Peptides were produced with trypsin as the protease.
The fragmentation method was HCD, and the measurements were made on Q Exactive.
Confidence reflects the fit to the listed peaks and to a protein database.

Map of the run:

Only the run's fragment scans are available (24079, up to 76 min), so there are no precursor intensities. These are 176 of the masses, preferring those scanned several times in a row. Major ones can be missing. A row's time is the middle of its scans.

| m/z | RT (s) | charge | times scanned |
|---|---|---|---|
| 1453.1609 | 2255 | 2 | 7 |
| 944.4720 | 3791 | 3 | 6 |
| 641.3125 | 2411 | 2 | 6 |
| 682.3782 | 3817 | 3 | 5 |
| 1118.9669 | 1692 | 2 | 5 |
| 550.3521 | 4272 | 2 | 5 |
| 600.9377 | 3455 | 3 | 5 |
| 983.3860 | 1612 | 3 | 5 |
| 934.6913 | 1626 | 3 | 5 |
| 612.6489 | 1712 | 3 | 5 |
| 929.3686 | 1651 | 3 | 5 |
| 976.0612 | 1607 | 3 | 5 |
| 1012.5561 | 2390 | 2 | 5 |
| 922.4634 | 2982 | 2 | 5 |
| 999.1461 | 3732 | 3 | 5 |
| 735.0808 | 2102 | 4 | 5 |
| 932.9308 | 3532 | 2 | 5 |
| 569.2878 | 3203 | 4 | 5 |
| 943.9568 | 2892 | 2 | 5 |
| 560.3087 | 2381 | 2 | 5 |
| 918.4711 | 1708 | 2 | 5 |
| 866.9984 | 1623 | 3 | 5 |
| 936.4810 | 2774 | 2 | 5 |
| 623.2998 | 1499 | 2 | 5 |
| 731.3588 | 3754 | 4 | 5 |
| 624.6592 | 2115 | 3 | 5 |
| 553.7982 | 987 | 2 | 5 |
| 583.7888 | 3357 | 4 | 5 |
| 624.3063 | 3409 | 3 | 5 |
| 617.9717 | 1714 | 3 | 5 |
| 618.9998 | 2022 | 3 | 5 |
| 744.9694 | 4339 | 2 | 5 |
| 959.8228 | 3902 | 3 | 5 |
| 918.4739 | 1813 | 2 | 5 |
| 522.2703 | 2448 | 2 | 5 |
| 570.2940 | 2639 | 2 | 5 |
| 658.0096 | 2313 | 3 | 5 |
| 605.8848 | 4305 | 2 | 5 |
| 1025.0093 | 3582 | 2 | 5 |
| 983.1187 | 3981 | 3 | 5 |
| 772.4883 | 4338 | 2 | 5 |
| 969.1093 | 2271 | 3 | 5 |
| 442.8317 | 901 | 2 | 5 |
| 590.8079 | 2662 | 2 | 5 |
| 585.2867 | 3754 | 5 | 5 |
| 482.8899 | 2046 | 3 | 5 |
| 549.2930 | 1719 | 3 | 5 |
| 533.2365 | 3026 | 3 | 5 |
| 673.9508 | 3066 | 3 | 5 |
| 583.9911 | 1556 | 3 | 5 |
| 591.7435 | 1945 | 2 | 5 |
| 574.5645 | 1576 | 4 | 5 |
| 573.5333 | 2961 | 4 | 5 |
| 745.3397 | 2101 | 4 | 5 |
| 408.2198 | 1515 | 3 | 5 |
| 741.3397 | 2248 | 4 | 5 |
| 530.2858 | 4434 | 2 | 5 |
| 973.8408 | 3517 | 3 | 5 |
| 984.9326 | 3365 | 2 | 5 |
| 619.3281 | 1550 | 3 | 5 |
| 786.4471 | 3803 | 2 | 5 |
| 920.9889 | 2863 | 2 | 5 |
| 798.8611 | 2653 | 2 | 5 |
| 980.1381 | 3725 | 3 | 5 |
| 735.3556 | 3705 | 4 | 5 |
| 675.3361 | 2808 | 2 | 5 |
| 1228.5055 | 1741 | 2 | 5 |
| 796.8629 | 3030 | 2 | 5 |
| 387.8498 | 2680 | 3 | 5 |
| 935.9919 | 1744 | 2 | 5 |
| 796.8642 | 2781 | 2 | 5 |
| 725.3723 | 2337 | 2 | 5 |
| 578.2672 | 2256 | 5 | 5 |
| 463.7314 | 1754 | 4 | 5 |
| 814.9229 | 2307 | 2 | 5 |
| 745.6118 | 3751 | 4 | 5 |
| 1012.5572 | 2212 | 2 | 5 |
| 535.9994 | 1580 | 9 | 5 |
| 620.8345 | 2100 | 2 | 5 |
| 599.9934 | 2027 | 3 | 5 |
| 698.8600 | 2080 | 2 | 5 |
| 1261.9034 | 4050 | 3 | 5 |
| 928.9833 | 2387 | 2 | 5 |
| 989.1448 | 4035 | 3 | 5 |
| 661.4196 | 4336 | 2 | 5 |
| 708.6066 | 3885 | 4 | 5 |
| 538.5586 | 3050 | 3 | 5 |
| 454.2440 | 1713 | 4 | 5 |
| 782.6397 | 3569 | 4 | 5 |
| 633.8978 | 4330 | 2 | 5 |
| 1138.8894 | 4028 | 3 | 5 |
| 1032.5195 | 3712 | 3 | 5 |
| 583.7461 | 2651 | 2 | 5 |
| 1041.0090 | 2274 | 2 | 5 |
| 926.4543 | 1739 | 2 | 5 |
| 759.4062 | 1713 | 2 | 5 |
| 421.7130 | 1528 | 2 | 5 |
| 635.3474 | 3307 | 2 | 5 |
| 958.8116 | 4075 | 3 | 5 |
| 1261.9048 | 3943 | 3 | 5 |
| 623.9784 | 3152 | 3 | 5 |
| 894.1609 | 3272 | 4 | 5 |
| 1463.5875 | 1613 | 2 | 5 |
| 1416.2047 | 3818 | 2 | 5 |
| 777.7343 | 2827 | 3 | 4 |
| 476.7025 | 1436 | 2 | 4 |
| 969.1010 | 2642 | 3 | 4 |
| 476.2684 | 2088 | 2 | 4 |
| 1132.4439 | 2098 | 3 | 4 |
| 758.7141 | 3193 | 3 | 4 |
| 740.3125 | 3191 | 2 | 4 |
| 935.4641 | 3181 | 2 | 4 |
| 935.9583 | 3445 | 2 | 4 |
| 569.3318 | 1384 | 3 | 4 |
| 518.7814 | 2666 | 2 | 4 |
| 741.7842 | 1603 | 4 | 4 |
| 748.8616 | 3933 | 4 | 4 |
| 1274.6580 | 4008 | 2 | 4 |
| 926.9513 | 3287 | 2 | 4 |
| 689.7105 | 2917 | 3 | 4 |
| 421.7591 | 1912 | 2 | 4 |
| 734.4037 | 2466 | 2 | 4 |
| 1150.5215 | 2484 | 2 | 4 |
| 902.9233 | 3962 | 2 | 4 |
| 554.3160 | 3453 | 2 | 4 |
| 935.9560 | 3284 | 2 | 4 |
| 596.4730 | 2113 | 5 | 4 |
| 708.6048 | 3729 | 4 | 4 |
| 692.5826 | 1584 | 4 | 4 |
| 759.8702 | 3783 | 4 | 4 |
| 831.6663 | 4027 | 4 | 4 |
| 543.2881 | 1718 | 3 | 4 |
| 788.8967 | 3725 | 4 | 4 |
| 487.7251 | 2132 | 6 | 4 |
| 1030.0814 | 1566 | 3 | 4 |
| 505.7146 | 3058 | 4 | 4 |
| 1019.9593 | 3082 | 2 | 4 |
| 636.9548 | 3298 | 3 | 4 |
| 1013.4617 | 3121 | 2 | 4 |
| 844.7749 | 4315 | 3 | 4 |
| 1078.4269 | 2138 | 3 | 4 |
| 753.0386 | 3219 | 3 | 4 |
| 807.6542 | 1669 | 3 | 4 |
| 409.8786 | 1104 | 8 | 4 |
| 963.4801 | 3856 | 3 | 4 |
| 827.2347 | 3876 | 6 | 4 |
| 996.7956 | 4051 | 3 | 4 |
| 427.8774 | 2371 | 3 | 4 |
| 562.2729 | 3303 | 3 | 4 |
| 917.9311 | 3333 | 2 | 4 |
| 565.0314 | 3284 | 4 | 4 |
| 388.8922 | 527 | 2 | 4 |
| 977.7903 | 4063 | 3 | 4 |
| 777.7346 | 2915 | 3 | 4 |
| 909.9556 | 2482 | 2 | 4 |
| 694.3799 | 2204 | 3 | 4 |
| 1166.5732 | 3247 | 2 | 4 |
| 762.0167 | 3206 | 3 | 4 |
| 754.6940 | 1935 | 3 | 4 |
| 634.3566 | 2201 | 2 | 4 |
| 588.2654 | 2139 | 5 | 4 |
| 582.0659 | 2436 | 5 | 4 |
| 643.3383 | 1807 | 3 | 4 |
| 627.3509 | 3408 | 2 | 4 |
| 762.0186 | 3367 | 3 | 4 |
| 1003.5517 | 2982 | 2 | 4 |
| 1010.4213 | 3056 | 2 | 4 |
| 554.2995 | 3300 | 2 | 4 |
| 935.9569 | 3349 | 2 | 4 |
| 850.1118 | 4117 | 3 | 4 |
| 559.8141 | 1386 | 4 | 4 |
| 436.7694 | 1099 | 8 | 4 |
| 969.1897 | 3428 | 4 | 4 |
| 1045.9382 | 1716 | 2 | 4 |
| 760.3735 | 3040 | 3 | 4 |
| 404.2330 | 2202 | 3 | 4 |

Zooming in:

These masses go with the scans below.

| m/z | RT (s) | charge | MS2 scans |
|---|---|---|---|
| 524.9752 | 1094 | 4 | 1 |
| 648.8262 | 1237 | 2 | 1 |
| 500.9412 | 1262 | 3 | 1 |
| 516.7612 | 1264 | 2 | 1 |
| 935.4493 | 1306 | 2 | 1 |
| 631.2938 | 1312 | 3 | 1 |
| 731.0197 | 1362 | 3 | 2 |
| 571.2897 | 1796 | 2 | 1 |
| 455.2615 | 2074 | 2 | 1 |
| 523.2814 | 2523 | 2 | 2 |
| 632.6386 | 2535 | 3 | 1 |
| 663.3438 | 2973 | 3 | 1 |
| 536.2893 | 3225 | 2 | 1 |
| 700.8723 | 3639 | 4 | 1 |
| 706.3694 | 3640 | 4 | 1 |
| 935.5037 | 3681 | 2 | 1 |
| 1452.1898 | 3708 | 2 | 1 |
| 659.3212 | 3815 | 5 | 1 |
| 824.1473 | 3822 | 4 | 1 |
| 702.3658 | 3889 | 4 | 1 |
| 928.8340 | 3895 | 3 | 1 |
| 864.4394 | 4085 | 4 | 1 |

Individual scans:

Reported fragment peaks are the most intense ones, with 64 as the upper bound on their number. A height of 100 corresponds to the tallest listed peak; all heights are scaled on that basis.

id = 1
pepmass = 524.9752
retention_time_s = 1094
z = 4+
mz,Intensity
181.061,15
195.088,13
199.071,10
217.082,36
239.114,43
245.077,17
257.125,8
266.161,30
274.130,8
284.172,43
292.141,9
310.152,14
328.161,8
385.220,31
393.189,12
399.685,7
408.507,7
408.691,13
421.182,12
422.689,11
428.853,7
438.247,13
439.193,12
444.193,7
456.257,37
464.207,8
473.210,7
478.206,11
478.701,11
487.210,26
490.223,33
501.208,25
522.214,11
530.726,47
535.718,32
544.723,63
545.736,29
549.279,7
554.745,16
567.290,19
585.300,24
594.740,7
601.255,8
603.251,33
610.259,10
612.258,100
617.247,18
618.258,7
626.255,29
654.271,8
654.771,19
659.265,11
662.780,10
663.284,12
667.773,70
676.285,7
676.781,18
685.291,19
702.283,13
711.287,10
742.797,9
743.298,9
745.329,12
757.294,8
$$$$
Peaks accounted for: y2 (284.172), y3 (385.220), y4 (456.257), y5 (585.300), y6 (745.329), b2 (245.077), b7²⁺ (501.208), b8²⁺ (544.723), b9²⁺ (626.255), b10²⁺ (676.781), y2-H2O (266.161), y4-H2O (438.247), y5-H2O (567.290), b8-H2O²⁺ (535.718), b9-H2O²⁺ (617.247), b10-H2O²⁺ (667.773), a2 (217.082), internal-TH (239.114), internal-ATH-H2O (292.141), internal-ATH (310.152), internal-EATH (439.193)
What it could be:
1. DEYERH[Carbamidomethyl]NSYTC[Carbamidomethyl]EATHK: tentative
2. DEYE[Carbamidomethyl]RHNSYTC[Carbamidomethyl]EATHK: doubtful
3. [Carbamidomethyl]-DEYERHNSYTC[Carbamidomethyl]EATHK: doubtful
These differ only in where the modification sits.

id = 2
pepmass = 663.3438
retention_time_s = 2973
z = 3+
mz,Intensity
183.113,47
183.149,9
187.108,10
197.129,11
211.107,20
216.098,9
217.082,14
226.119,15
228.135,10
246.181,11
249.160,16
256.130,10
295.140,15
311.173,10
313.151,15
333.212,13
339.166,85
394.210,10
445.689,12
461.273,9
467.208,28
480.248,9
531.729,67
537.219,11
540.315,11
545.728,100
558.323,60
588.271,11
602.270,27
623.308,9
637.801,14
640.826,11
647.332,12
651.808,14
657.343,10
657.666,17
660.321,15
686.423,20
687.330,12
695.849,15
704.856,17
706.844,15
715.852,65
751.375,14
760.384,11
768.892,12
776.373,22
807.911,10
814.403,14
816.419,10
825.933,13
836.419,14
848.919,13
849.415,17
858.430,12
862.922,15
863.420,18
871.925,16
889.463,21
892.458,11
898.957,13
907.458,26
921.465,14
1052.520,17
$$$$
Peaks accounted for: none made
What it could be: no confident match

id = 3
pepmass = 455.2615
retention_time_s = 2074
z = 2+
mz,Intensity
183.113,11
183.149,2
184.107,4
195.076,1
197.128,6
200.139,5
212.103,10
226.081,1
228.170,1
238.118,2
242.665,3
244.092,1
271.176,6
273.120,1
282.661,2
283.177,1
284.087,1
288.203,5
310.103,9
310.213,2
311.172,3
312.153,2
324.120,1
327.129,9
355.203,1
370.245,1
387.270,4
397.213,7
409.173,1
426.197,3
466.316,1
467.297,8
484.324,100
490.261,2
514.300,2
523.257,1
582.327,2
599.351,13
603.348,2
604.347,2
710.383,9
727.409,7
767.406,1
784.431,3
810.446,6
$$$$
Peaks accounted for: y2 (288.203), y3 (387.270), y4 (484.324), y4²⁺ (242.665), y5 (599.351), y6 (727.409), y7 (784.431), b2 (183.113), b3 (311.172), b4 (426.197), y2-NH3 (271.176), y3-NH3 (370.245), y4-H2O (466.316), y4-NH3 (467.297), y5-NH3 (582.327), y6-NH3 (710.383), y6-H2O²⁺ (355.203), y7-NH3 (767.406), b4-NH3 (409.173), a3 (283.177), internal-PV (197.128), internal-QD (244.092), internal-PVL (310.213), internal-DPV (312.153)
What it could be:
1. [Delta:H(2)C(2)]-VGQDPVLR: fairly confident

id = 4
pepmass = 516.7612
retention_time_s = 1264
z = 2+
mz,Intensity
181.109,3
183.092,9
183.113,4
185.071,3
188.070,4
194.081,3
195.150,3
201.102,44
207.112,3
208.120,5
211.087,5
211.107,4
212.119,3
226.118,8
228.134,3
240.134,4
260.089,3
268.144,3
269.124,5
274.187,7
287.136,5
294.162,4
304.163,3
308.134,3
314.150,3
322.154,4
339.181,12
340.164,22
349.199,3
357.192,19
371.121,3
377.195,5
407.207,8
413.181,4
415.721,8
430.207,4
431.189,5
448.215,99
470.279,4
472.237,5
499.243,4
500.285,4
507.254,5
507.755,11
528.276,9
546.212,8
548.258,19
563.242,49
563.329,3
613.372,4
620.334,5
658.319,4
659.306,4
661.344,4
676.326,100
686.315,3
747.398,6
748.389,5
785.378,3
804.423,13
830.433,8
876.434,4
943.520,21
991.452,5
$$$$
Peaks accounted for: y2 (304.163), y4 (448.215), y5 (563.242), y6 (676.326), y7 (804.423), b2 (357.192), b3 (470.279), y2-NH3 (287.136), y4-H2O (430.207), y4-NH3 (431.189), y5-NH3 (546.212), y6-H2O (658.319), y6-NH3 (659.306), b2-H2O (339.181), b2-NH3 (340.164), a1 (201.102), precursor-H2O²⁺ (507.755), internal-DGS (260.089)
What it could be:
1. [Acetyl]-WKIDGSER: fairly confident

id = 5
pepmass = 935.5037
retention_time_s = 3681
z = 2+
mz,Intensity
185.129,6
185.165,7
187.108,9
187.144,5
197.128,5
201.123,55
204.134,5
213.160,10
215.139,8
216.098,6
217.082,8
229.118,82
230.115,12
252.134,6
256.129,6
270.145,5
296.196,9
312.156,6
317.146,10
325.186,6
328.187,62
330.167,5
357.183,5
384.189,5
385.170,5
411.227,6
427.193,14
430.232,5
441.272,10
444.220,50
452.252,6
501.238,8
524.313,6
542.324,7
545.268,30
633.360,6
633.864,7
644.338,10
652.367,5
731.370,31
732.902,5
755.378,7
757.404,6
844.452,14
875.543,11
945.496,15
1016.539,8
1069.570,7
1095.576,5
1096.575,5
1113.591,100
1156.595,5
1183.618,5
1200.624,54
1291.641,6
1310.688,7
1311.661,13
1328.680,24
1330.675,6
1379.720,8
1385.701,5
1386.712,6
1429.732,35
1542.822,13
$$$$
Peaks accounted for: y4 (444.220), y5 (545.268), y6 (644.338), y7 (731.370), y8 (844.452), y9 (945.496), y10 (1016.539), y11 (1113.591), y12 (1200.624), y13 (1328.680), y14 (1429.732), y15 (1542.822), b2 (229.118), b3 (328.187), b4 (441.272), b5 (542.324), b7 (757.404), y4-NH3 (427.193), y11-H2O (1095.576), y13-NH3 (1311.661), b5-H2O (524.313), b6-H2O (652.367), a2 (201.123), internal-IV-CO (185.165), internal-SV (187.108), internal-LT-CO (187.144), internal-LT-H2O (197.128), internal-IV (213.160), internal-LT (215.139), internal-QS (216.098), internal-TQ (230.115), internal-PAT-H2O (252.134), internal-SPA (256.129), internal-PAT (270.145), internal-TQS (317.146), internal-QSPA (384.189), internal-LTQS (430.232), y11-H2O+i (1096.575)
What it could be:
1. DIVLTQSPATLSVTPGDR: confident

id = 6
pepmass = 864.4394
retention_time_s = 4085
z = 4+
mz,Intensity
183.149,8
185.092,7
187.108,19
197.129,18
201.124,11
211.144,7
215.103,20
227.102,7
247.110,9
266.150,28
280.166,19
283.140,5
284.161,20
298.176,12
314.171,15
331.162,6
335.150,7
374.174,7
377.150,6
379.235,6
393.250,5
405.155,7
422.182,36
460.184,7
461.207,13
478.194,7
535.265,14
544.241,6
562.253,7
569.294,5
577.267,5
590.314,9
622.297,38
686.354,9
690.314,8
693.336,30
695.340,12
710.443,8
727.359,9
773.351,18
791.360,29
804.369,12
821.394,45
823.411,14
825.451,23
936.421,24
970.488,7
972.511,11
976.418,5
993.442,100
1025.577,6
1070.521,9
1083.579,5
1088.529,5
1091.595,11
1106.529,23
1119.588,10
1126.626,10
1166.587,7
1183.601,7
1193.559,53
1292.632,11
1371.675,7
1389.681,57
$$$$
Peaks accounted for: y9 (1025.577), y10 (1126.626), b7 (825.451), b8 (972.511), b9 (1119.588), a9 (1091.595)
What it could be:
1. IRDTLPEFFPVC[Carbamidomethyl]FSSDSTEVTTVDLSVHVR with an M+1 precursor: tentative

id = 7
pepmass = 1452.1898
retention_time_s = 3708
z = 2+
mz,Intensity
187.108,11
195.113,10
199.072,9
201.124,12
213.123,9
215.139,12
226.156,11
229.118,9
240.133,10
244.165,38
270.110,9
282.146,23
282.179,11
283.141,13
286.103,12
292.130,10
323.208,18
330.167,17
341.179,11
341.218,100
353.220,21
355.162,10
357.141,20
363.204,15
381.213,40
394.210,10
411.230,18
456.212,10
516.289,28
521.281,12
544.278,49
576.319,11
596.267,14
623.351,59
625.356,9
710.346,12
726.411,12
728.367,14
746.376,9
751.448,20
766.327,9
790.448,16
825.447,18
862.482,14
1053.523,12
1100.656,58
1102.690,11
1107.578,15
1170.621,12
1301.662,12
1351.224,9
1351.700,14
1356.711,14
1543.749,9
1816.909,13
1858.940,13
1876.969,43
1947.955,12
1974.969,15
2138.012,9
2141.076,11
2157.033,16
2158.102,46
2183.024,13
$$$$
Peaks accounted for: y2 (244.165), y3 (341.218), y6 (623.351), y7 (751.448), y10 (1170.621), y11 (1356.711), y15 (1816.909), y17 (1974.969), y18 (2138.012), b7 (766.327), y2-H2O (226.156), y3-H2O (323.208), y8-NH3 (862.482), b3-H2O (270.110), b4-H2O (357.141), b5-H2O (456.212), internal-PGQ (283.141)
What it could be:
1. ASESVEYYGTSLMQ[Deamidated]WYQQKPGQPPK: leaning

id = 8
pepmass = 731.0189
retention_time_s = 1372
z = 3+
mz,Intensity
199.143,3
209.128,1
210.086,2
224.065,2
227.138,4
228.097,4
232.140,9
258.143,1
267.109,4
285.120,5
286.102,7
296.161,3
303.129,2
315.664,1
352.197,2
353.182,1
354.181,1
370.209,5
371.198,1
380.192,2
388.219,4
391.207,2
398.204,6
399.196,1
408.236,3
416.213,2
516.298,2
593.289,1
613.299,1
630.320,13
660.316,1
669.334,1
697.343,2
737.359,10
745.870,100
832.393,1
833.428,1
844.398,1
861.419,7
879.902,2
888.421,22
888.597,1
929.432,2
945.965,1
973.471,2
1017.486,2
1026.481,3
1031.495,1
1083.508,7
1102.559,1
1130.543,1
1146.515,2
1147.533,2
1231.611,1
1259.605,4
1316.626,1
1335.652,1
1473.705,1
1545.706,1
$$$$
Peaks accounted for: y2 (232.140), y6 (630.320), y6²⁺ (315.664), y9 (929.432), y10 (1026.481), y11 (1083.508), y14²⁺ (697.343), y15²⁺ (745.870), y18²⁺ (888.421), y20²⁺ (973.471), b4 (303.129), b5 (416.213), y6-NH3 (613.299), y13-NH3²⁺ (660.316), y15-NH3 (1473.705), y15-NH3²⁺ (737.359), y18-NH3²⁺ (879.902), b3-H2O (228.097), b4-H2O (285.120), b5-H2O (398.204), a5 (388.219), internal-LP[Oxidation]-CO (199.143), internal-LP[Oxidation] (227.138), internal-SGL (258.143), internal-P[Oxidation]GD (286.102), internal-PGPR (408.236)
What it could be:
1. GTSGLP[Oxidation]GDPGPRGPP[Oxidation]GEP[Oxidation]GVEGR: leaning

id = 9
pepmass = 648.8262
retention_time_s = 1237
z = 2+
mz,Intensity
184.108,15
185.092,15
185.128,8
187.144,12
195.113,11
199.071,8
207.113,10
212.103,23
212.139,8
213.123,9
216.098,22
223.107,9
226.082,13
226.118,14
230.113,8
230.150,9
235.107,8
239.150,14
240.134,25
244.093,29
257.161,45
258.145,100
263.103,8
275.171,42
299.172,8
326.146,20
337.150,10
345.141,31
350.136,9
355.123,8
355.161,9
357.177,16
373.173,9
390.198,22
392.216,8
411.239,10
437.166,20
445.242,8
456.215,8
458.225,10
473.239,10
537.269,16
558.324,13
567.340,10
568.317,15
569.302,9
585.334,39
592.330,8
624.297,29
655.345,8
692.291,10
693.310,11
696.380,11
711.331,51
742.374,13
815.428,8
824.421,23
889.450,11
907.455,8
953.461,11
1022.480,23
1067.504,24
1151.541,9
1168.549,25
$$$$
Peaks accounted for: y2 (275.171), y3 (390.198), y4 (537.269), y5 (624.297), y6 (711.331), y7 (824.421), y8 (953.461), y9 (1067.504), y10 (1168.549), b2 (230.150), b4 (473.239), b8 (907.455), b9 (1022.480), y2-H2O (257.161), y2-NH3 (258.145), y3-NH3 (373.173), y6-H2O (693.310), b2-H2O (212.139), b2-NH3 (213.123), b4-NH3 (456.215), b5-H2O (568.317), b5-NH3 (569.302), b6-H2O (655.345), b7-H2O (742.374), b8-H2O (889.450), a4 (445.242), internal-SF-CO (207.113), internal-TN (216.098), internal-NE-H2O (226.082), internal-SF (235.107), internal-NE (244.093), internal-FD (263.103), internal-TNE (345.141), internal-SFD (350.136), internal-NEL (357.177), internal-SSFD (437.166), internal-TNEL (458.225)
What it could be:
1. KTNELSSFDQK: confident

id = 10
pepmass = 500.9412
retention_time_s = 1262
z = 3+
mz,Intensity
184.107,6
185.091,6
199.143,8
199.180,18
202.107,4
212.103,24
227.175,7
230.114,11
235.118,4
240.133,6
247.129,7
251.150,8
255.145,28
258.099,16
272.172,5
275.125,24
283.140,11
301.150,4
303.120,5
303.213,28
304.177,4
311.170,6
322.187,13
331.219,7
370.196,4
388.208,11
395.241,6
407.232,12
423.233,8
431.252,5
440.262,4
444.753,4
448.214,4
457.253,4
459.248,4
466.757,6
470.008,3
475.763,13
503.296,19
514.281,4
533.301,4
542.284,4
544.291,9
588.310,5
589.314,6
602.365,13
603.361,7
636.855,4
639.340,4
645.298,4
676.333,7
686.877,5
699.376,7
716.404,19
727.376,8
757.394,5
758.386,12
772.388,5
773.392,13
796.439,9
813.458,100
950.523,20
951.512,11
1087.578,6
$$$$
Peaks accounted for: y2 (303.213), y4 (503.296), y5 (602.365), y6 (716.404), y7 (813.458), y7²⁺ (407.232), y8 (950.523), y8²⁺ (475.763), y9 (1087.578), y9²⁺ (544.291), y12²⁺ (686.877), b3 (230.114), b4 (301.150), y6-NH3 (699.376), y7-NH3 (796.439), y8-H2O²⁺ (466.757), b3-H2O (212.103), b4-H2O (283.140), internal-HP (235.118), internal-HH-CO (247.129), internal-IH (251.150), internal-HH (275.125), internal-PNV (311.170), internal-AIH (322.187), internal-IHH (388.208), internal-TAIH (423.233), internal-AIHH (459.248)
What it could be:
1. GATAIHHPNVAEKR: confident

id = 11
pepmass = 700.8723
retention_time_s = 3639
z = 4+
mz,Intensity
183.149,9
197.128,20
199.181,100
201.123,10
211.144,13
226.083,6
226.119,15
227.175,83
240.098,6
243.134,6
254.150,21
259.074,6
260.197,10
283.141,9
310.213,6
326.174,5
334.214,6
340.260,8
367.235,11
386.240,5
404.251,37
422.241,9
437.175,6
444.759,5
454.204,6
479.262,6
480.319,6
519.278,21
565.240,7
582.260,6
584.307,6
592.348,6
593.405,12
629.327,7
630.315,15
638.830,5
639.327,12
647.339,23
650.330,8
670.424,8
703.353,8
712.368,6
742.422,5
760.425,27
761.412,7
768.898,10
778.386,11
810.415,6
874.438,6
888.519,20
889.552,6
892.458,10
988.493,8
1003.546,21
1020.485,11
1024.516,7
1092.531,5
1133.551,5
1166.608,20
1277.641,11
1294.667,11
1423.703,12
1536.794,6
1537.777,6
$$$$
Peaks accounted for: y2 (260.197), y4 (404.251), y5 (519.278), y6 (647.339), y7 (760.425), y8 (888.519), y8²⁺ (444.759), y9 (1003.546), y10 (1166.608), y11 (1294.667), y12 (1423.703), y12²⁺ (712.368), y13 (1536.794), y13²⁺ (768.898), y18²⁺ (1020.485), b2 (227.175), b3 (340.260), b6 (593.405), y4-H2O (386.240), y6-H2O (629.327), y6-NH3 (630.315), y7-H2O (742.422), y11-NH3 (1277.641), y11-H2O²⁺ (638.830), y11-NH3²⁺ (639.327), y12-H2O²⁺ (703.353), y18-CH4SO²⁺ (988.493), a2 (199.181), internal-LP-CO (183.149), internal-PV (197.128), internal-SI (201.123), internal-LP (211.144), internal-GPA (226.119), internal-LE (243.134), internal-PVG (254.150), internal-GPAG (283.141), internal-LPV (310.213), internal-LPVG (367.235), internal-PVGPA (422.241), internal-PVGPAG (479.262)
What it could be:
1. LILPVGPAGGNQM[Oxidation]LEQYDKLQDGSIK: confident

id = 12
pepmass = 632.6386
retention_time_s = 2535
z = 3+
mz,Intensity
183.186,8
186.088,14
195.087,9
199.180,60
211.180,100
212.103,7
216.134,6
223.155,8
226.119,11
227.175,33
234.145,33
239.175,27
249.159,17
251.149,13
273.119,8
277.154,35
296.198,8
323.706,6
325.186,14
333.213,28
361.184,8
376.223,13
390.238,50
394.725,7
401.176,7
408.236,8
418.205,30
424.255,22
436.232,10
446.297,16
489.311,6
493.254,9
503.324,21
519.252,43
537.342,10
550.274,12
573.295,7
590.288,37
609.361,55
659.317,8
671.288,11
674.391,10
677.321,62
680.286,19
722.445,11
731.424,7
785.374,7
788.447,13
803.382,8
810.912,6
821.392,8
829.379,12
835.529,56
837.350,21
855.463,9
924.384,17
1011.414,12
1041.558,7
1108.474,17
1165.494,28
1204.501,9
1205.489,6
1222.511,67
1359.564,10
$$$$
Peaks accounted for: y3 (361.184), y4 (418.205), y5 (519.252), y6 (590.288), y7 (677.321), y8 (837.350), y9 (924.384), y10 (1011.414), y11 (1108.474), y12 (1165.494), y13 (1222.511), y14 (1359.564), y14²⁺ (680.286), y17²⁺ (829.379), b2 (239.175), b3 (296.198), b4 (424.255), b5 (537.342), b6 (674.391), b7 (731.424), b8 (788.447), b8²⁺ (394.725), y2-NH3 (273.119), y4-NH3 (401.176), y7-H2O (659.317), y13-H2O (1204.501), y13-NH3 (1205.489), y14-H2O²⁺ (671.288), b11-H2O (1041.558), a2 (211.180), internal-GQ (186.088), internal-HG (195.087), internal-GGP (212.103), internal-LH-CO (223.155), internal-LH (251.149), internal-GQLH (436.232)
What it could be:
1. [Delta:H(2)C(2)]-VLGQLHGGPSSC[Carbamidomethyl]SATGADR: leaning

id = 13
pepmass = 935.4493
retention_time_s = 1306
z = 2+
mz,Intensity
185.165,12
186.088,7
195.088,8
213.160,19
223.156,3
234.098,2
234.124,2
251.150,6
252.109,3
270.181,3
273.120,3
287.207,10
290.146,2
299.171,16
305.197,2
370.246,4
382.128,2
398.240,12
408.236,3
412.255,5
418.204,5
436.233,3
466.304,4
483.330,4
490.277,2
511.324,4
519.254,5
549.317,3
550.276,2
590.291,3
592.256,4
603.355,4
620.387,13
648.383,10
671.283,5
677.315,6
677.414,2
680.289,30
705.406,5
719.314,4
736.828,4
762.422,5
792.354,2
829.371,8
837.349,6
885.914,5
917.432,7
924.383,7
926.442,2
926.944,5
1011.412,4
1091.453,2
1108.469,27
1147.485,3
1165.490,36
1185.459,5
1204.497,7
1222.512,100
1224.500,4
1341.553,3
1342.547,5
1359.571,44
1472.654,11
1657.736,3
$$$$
Peaks accounted for: y2 (290.146), y4 (418.204), y5 (519.254), y6 (590.291), y7 (677.315), y8 (837.349), y9 (924.383), y10 (1011.412), y11 (1108.469), y12 (1165.490), y13 (1222.512), y14 (1359.571), y14²⁺ (680.289), y15 (1472.654), y15²⁺ (736.828), y17 (1657.736), y17²⁺ (829.371), y18²⁺ (885.914), b2 (213.160), b3 (270.181), b4 (398.240), b5 (511.324), b6 (648.383), b7 (705.406), b8 (762.422), y2-NH3 (273.120), y12-H2O (1147.485), y13-H2O (1204.497), y14-H2O (1341.553), y14-NH3 (1342.547), y14-H2O²⁺ (671.283), y16-NH3²⁺ (792.354), a2 (185.165), a4 (370.246), a5 (483.330), a6 (620.387), precursor-H2O²⁺ (926.442), internal-GQ (186.088), internal-HG (195.088), internal-LH-CO (223.156), internal-LH (251.150), internal-HGG (252.109), internal-LGQ (299.171), internal-LGQL (412.255), internal-GQLH (436.233)
What it could be:
1. VLGQLHGGPSSC[Carbamidomethyl]SATGADR: confident

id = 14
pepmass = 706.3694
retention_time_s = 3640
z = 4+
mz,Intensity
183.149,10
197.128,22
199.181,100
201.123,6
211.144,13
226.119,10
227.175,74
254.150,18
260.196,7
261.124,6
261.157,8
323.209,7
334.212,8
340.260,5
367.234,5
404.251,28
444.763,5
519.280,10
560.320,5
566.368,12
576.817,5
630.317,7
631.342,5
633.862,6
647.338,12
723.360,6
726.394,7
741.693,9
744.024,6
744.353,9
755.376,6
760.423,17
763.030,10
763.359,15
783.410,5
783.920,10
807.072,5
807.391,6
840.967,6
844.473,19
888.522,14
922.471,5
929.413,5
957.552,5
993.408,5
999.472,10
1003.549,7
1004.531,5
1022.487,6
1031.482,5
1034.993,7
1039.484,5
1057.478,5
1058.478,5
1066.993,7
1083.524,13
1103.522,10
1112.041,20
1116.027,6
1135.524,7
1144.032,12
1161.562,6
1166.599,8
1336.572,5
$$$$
Relative to scan 11, this peptide measures about 21.99 Da heavier. Recurring here: that scan's y4, y5, y6, y7, y8, y8²⁺, y9 and y10. Shifted by that mass, divided by the ion's charge: that scan's y12²⁺ to 723.360, y18²⁺ to 1031.482.
Peaks accounted for: y2 (260.196), y4 (404.251), y5 (519.280), y6 (647.338), y7 (760.423), y8 (888.522), y8²⁺ (444.763), y9 (1003.549), y10 (1166.599), y12²⁺ (723.360), y18²⁺ (1031.482), y19²⁺ (1066.993), y20³⁺ (744.024), y21²⁺ (1144.032), y21³⁺ (763.030), b2 (227.175), b3 (340.260), y6-NH3 (630.317), y18-H2O²⁺ (1022.487), y19-NH3²⁺ (1058.478), y21-CH4SO²⁺ (1112.041), y21-NH3²⁺ (1135.524), a2 (199.181), internal-LP-CO (183.149), internal-PV (197.128), internal-SI (201.123), internal-LP (211.144), internal-GPA (226.119), internal-PVG (254.150), internal-LPVG (367.234), y20³⁺+i (744.353), y21³⁺+i (763.359)
What it could be:
1. LILPVGPAGGNQM[Oxidation]LEQYDKLQDGSIK, carrying a sodium ion in place of a proton (+21.982 Da) at an undetermined site: fairly confident

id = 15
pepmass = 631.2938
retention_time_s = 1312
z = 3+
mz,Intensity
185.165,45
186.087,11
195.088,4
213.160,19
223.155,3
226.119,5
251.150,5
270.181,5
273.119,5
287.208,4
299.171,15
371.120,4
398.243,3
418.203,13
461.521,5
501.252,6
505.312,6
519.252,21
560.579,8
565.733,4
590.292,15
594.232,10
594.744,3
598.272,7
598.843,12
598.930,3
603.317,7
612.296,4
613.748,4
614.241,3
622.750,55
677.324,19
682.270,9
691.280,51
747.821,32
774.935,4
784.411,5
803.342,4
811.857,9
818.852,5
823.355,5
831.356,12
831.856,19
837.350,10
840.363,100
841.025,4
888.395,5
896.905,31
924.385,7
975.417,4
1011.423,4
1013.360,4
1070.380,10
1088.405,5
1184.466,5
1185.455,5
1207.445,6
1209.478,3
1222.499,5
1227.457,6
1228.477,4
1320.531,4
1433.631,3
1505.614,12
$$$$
Peaks accounted for: none made
What it could be: not identified

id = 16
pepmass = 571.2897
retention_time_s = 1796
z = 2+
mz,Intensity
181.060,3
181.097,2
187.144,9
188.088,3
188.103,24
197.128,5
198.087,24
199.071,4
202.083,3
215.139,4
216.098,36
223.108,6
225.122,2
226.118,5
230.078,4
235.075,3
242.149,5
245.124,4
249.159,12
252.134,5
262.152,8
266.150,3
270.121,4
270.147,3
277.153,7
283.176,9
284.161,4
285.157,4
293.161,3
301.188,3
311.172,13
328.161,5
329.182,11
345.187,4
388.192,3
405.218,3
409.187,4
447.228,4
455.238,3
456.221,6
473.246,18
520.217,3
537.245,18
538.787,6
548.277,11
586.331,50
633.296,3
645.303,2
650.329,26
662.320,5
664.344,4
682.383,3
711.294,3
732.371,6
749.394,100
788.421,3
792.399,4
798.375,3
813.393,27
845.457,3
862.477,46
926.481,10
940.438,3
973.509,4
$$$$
Peaks accounted for: y2 (262.152), y3 (409.187), y4 (537.245), y5 (650.329), y6 (813.393), y7 (926.481), b2 (216.098), b3 (329.182), y2-NH3 (245.124), y3-CH4SO (345.187), y4-CH4SO (473.246), y4-NH3 (520.217), y5-CH4SO (586.331), y6-CH4SO (749.394), y7-CH4SO (862.477), b2-H2O (198.087), b2-NH3 (199.071), b3-H2O (311.172), a2 (188.103), a3 (301.188)
What it could be:
1. NTLYLQM[Oxidation]SR: confident

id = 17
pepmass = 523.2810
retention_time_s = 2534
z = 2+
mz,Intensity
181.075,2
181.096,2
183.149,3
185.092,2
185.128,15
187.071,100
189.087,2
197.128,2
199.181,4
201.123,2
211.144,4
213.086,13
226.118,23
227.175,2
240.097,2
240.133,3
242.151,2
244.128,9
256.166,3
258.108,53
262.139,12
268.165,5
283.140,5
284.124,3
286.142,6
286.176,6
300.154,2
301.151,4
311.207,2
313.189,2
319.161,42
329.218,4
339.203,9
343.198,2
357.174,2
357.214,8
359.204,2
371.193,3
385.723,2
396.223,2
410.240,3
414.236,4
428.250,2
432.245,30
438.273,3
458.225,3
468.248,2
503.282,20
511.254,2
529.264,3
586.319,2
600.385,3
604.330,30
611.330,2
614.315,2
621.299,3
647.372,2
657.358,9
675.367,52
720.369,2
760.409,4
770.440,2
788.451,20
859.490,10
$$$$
Peaks accounted for: y2 (262.139), y3 (319.161), y4 (432.245), y5 (503.282), y6 (604.330), y7 (675.367), y8 (788.451), y9 (859.490), b2 (187.071), b3 (258.108), b4 (371.193), b7 (614.315), y2-H2O (244.128), y3-H2O (301.151), y4-H2O (414.236), y6-H2O (586.319), y7-H2O (657.358), y8-H2O (770.440), y8-H2O²⁺ (385.723), b3-H2O (240.097), a4 (343.198), internal-AL (185.128), internal-ALG (242.151), internal-AAL (256.166), internal-LAT-H2O (268.165), internal-LGD (286.142), internal-LAT (286.176), internal-ALGD (357.174), internal-ALAT (357.214)
What it could be:
1. DAALATALGDK: confident

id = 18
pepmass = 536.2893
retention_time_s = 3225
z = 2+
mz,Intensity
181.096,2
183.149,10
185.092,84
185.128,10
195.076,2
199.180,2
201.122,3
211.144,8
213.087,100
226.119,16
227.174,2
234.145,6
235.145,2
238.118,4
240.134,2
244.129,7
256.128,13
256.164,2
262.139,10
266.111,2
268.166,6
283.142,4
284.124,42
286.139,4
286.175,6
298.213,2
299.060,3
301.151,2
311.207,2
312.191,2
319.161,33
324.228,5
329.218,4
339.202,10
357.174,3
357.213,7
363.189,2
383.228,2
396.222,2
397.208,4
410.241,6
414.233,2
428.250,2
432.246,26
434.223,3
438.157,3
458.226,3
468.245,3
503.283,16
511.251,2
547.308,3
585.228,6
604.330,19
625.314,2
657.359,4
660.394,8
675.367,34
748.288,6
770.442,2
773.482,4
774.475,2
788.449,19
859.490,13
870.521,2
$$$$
Compared with scan 17, the neutral mass is about 26.02 Da heavier. The peaks in common include scan 17's y2, y3, y4, y5, y6, y7, y8 and y9. Shifted by that mass: scan 17's b2 to 213.087, b3 to 284.124, b4 to 397.208.
Peaks accounted for: y2 (262.139), y3 (319.161), y4 (432.246), y5 (503.283), y6 (604.330), y7 (675.367), y8 (788.449), y9 (859.490), b2 (213.087), b3 (284.124), b4 (397.208), b5 (468.245), y2-H2O (244.129), y3-H2O (301.151), y4-H2O (414.233), y7-H2O (657.359), y8-H2O (770.442), b2-H2O (195.076), b3-H2O (266.111), a2 (185.092), a3 (256.128), internal-AL (185.128), internal-AAL (256.164), internal-LAT-H2O (268.166), internal-LGD (286.139), internal-LAT (286.175), internal-ALGD (357.174), internal-ALAT (357.213)
What it could be:
1. [Delta:H(2)C(2)]-DAALATALGDK: fairly confident

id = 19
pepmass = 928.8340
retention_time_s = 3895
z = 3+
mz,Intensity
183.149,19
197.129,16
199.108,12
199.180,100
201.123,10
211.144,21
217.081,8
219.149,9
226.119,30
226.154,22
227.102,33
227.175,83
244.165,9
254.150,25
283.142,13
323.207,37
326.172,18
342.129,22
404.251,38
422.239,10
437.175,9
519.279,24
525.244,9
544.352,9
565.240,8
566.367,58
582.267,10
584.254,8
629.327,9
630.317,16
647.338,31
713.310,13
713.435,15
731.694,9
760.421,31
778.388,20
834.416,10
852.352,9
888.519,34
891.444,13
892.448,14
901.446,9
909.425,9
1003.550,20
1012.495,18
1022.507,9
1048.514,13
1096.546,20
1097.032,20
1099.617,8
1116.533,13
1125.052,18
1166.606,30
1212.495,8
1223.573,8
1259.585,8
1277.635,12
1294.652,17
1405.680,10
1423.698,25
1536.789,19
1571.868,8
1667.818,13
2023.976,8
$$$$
Against scan 11, this peptide measures about 15.98 Da lighter. Recurring here: scan 11's y6, y7, y8, y9, y10, y11, y12 and y13. Shifted by that mass, divided by the ion's charge: scan 11's y18²⁺ to 1012.495.
Peaks accounted for: y4 (404.251), y5 (519.279), y6 (647.338), y7 (760.421), y8 (888.519), y9 (1003.550), y10 (1166.606), y11 (1294.652), y12 (1423.698), y13 (1536.789), y14 (1667.818), y14²⁺ (834.416), y18 (2023.976), y18²⁺ (1012.495), y20²⁺ (1096.546), y21²⁺ (1125.052), b2 (227.175), y6-H2O (629.327), y6-NH3 (630.317), y11-NH3 (1277.635), y12-H2O (1405.680), y21-NH3²⁺ (1116.533), b12-H2O (1099.617), a2 (199.180), internal-LP-CO (183.149), internal-PV (197.129), internal-SI (201.123), internal-LP (211.144), internal-GPA (226.119), internal-PVG (254.150), internal-GPAG (283.142), internal-PVGPA (422.239), internal-PAGGNQ (525.244)
What it could be:
1. LILPVGPAGGNQMLEQYDKLQDGSIK: fairly confident

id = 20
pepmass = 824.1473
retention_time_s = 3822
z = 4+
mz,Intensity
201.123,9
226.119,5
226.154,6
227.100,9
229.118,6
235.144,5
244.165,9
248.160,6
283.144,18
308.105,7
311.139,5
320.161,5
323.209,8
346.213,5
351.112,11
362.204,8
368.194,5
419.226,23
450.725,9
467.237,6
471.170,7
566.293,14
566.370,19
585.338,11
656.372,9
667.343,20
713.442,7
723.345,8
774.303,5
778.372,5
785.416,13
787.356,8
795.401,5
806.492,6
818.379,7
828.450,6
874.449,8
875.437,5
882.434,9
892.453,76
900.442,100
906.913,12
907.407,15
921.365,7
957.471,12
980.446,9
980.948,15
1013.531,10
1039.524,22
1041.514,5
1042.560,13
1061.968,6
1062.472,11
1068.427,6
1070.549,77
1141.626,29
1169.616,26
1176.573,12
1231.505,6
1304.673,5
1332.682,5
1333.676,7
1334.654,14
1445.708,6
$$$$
Peaks accounted for: y2 (248.160), y4 (362.204), y5 (419.226), y6 (566.293), y7 (667.343), b2 (201.123), b5 (585.338), b6 (656.372), b7 (785.416), b8 (900.442), b8²⁺ (450.725), b9 (1013.531), b10 (1070.549), b11 (1169.616), b12 (1332.682), b8-H2O (882.434), a10 (1042.560), a11 (1141.626), internal-VE (229.118), internal-C[Carbamidomethyl]F (308.105), internal-GVY (320.161), internal-YC[Carbamidomethyl]F (471.170), b12+i (1333.676)
What it could be:
1. ISRVEAEDLGVYYC[Carbamidomethyl]FQASHFPRTFGGGTK with an M+1 precursor: leaning
2. ISRVEAEDLGVYYC[Carbamidomethyl]FQ[Deamidated]ASHFPRTFGGGTK: doubtful
The 1 Da shift has two readings: isotope or deamidation.

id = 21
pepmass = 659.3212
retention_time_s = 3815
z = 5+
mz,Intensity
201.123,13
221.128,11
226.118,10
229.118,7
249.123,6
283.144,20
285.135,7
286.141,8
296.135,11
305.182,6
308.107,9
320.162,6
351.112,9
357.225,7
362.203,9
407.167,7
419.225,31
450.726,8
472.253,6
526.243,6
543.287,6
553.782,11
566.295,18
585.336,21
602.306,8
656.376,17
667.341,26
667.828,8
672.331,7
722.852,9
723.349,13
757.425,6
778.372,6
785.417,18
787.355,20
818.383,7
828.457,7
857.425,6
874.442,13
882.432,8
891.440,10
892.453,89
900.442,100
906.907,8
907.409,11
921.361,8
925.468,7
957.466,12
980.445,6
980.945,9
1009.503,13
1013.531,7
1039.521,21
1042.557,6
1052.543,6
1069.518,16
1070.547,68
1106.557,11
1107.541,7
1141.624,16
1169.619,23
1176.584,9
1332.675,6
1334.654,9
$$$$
Peaks accounted for: y3 (305.182), y4 (362.203), y5 (419.225), y6 (566.295), y7 (667.341), b2 (201.123), b3 (357.225), b5 (585.336), b6 (656.376), b7 (785.417), b8 (900.442), b8²⁺ (450.726), b9 (1013.531), b10 (1070.547), b11 (1169.619), b12 (1332.675), b8-H2O (882.432), b10-H2O (1052.543), a7 (757.425), a10 (1042.557), a11 (1141.624), internal-TF-CO (221.128), internal-VE (229.118), internal-TF (249.123), internal-HF (285.135), internal-DLG (286.141), internal-ASH (296.135), internal-C[Carbamidomethyl]F (308.107), internal-GVY (320.162), internal-SRVE (472.253)
What it could be:
1. ISRVEAEDLGVYYC[Carbamidomethyl]FQASHFPRTFGGGTK: confident

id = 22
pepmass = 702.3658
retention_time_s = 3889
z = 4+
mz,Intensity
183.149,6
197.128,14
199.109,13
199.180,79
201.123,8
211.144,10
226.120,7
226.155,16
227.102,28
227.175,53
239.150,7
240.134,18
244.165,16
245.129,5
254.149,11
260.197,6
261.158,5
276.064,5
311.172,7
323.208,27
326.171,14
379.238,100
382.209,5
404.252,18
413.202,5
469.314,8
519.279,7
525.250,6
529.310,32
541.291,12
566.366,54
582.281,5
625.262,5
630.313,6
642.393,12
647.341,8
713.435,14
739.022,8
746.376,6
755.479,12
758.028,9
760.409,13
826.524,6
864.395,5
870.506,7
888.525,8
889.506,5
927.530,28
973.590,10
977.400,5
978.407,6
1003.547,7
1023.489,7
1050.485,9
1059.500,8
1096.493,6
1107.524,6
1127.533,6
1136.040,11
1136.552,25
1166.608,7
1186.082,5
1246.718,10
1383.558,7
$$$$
Peaks accounted for: y2 (260.197), y4 (404.252), y5 (519.279), y6 (647.341), y7 (760.409), y8 (888.525), y9 (1003.547), y10 (1166.608), y18²⁺ (1023.489), y20²⁺ (1107.524), y21²⁺ (1136.040), b2 (227.175), y6-NH3 (630.313), y8-H2O (870.506), y19-NH3²⁺ (1050.485), y21-NH3²⁺ (1127.533), a2 (199.180), internal-GPA (226.120), internal-PVG (254.149), y21²⁺+i (1136.552)
What it could be:
1. LILPVGPAGGNQMLEQYDKLQDGSIK + a sodium ion in place of a proton (+21.982 Da) (site open): tentative

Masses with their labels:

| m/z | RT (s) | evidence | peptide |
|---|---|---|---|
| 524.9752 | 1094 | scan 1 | DEYERH[Carbamidomethyl]NSYTC[Carbamidomethyl]EATHK (only a guess) |
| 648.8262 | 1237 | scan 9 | KTNELSSFDQK |
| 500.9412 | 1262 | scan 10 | GATAIHHPNVAEKR |
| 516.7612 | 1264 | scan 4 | [Acetyl]-WKIDGSER |
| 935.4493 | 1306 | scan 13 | VLGQLHGGPSSC[Carbamidomethyl]SATGADR |
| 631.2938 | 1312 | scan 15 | unknown |
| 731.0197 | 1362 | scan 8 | GTSGLP[Oxidation]GDPGPRGPP[Oxidation]GEP[Oxidation]GVEGR (uncertain) |
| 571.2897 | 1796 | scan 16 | NTLYLQM[Oxidation]SR |
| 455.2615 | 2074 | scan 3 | [Delta:H(2)C(2)]-VGQDPVLR |
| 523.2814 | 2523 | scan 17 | DAALATALGDK |
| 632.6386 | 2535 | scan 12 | [Delta:H(2)C(2)]-VLGQLHGGPSSC[Carbamidomethyl]SATGADR (uncertain) |
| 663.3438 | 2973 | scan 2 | unknown |
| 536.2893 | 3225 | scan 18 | [Delta:H(2)C(2)]-DAALATALGDK |
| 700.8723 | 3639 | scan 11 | LILPVGPAGGNQM[Oxidation]LEQYDKLQDGSIK |
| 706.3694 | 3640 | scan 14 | LILPVGPAGGNQM[Oxidation]LEQYDKLQDGSIK with a sodium ion in place of a proton (+21.982 Da); the site is not settled |
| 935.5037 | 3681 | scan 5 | DIVLTQSPATLSVTPGDR |
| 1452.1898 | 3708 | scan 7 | ASESVEYYGTSLMQ[Deamidated]WYQQKPGQPPK (uncertain) |
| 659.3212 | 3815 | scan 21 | ISRVEAEDLGVYYC[Carbamidomethyl]FQASHFPRTFGGGTK |
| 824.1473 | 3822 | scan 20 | ISRVEAEDLGVYYC[Carbamidomethyl]FQASHFPRTFGGGTK with an M+1 precursor (uncertain) |
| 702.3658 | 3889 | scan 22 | LILPVGPAGGNQMLEQYDKLQDGSIK + a sodium ion in place of a proton (+21.982 Da) (site open) (only a guess) |
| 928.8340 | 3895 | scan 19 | LILPVGPAGGNQMLEQYDKLQDGSIK |
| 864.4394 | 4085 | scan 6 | IRDTLPEFFPVC[Carbamidomethyl]FSSDSTEVTTVDLSVHVR with an M+1 precursor (uncertain) |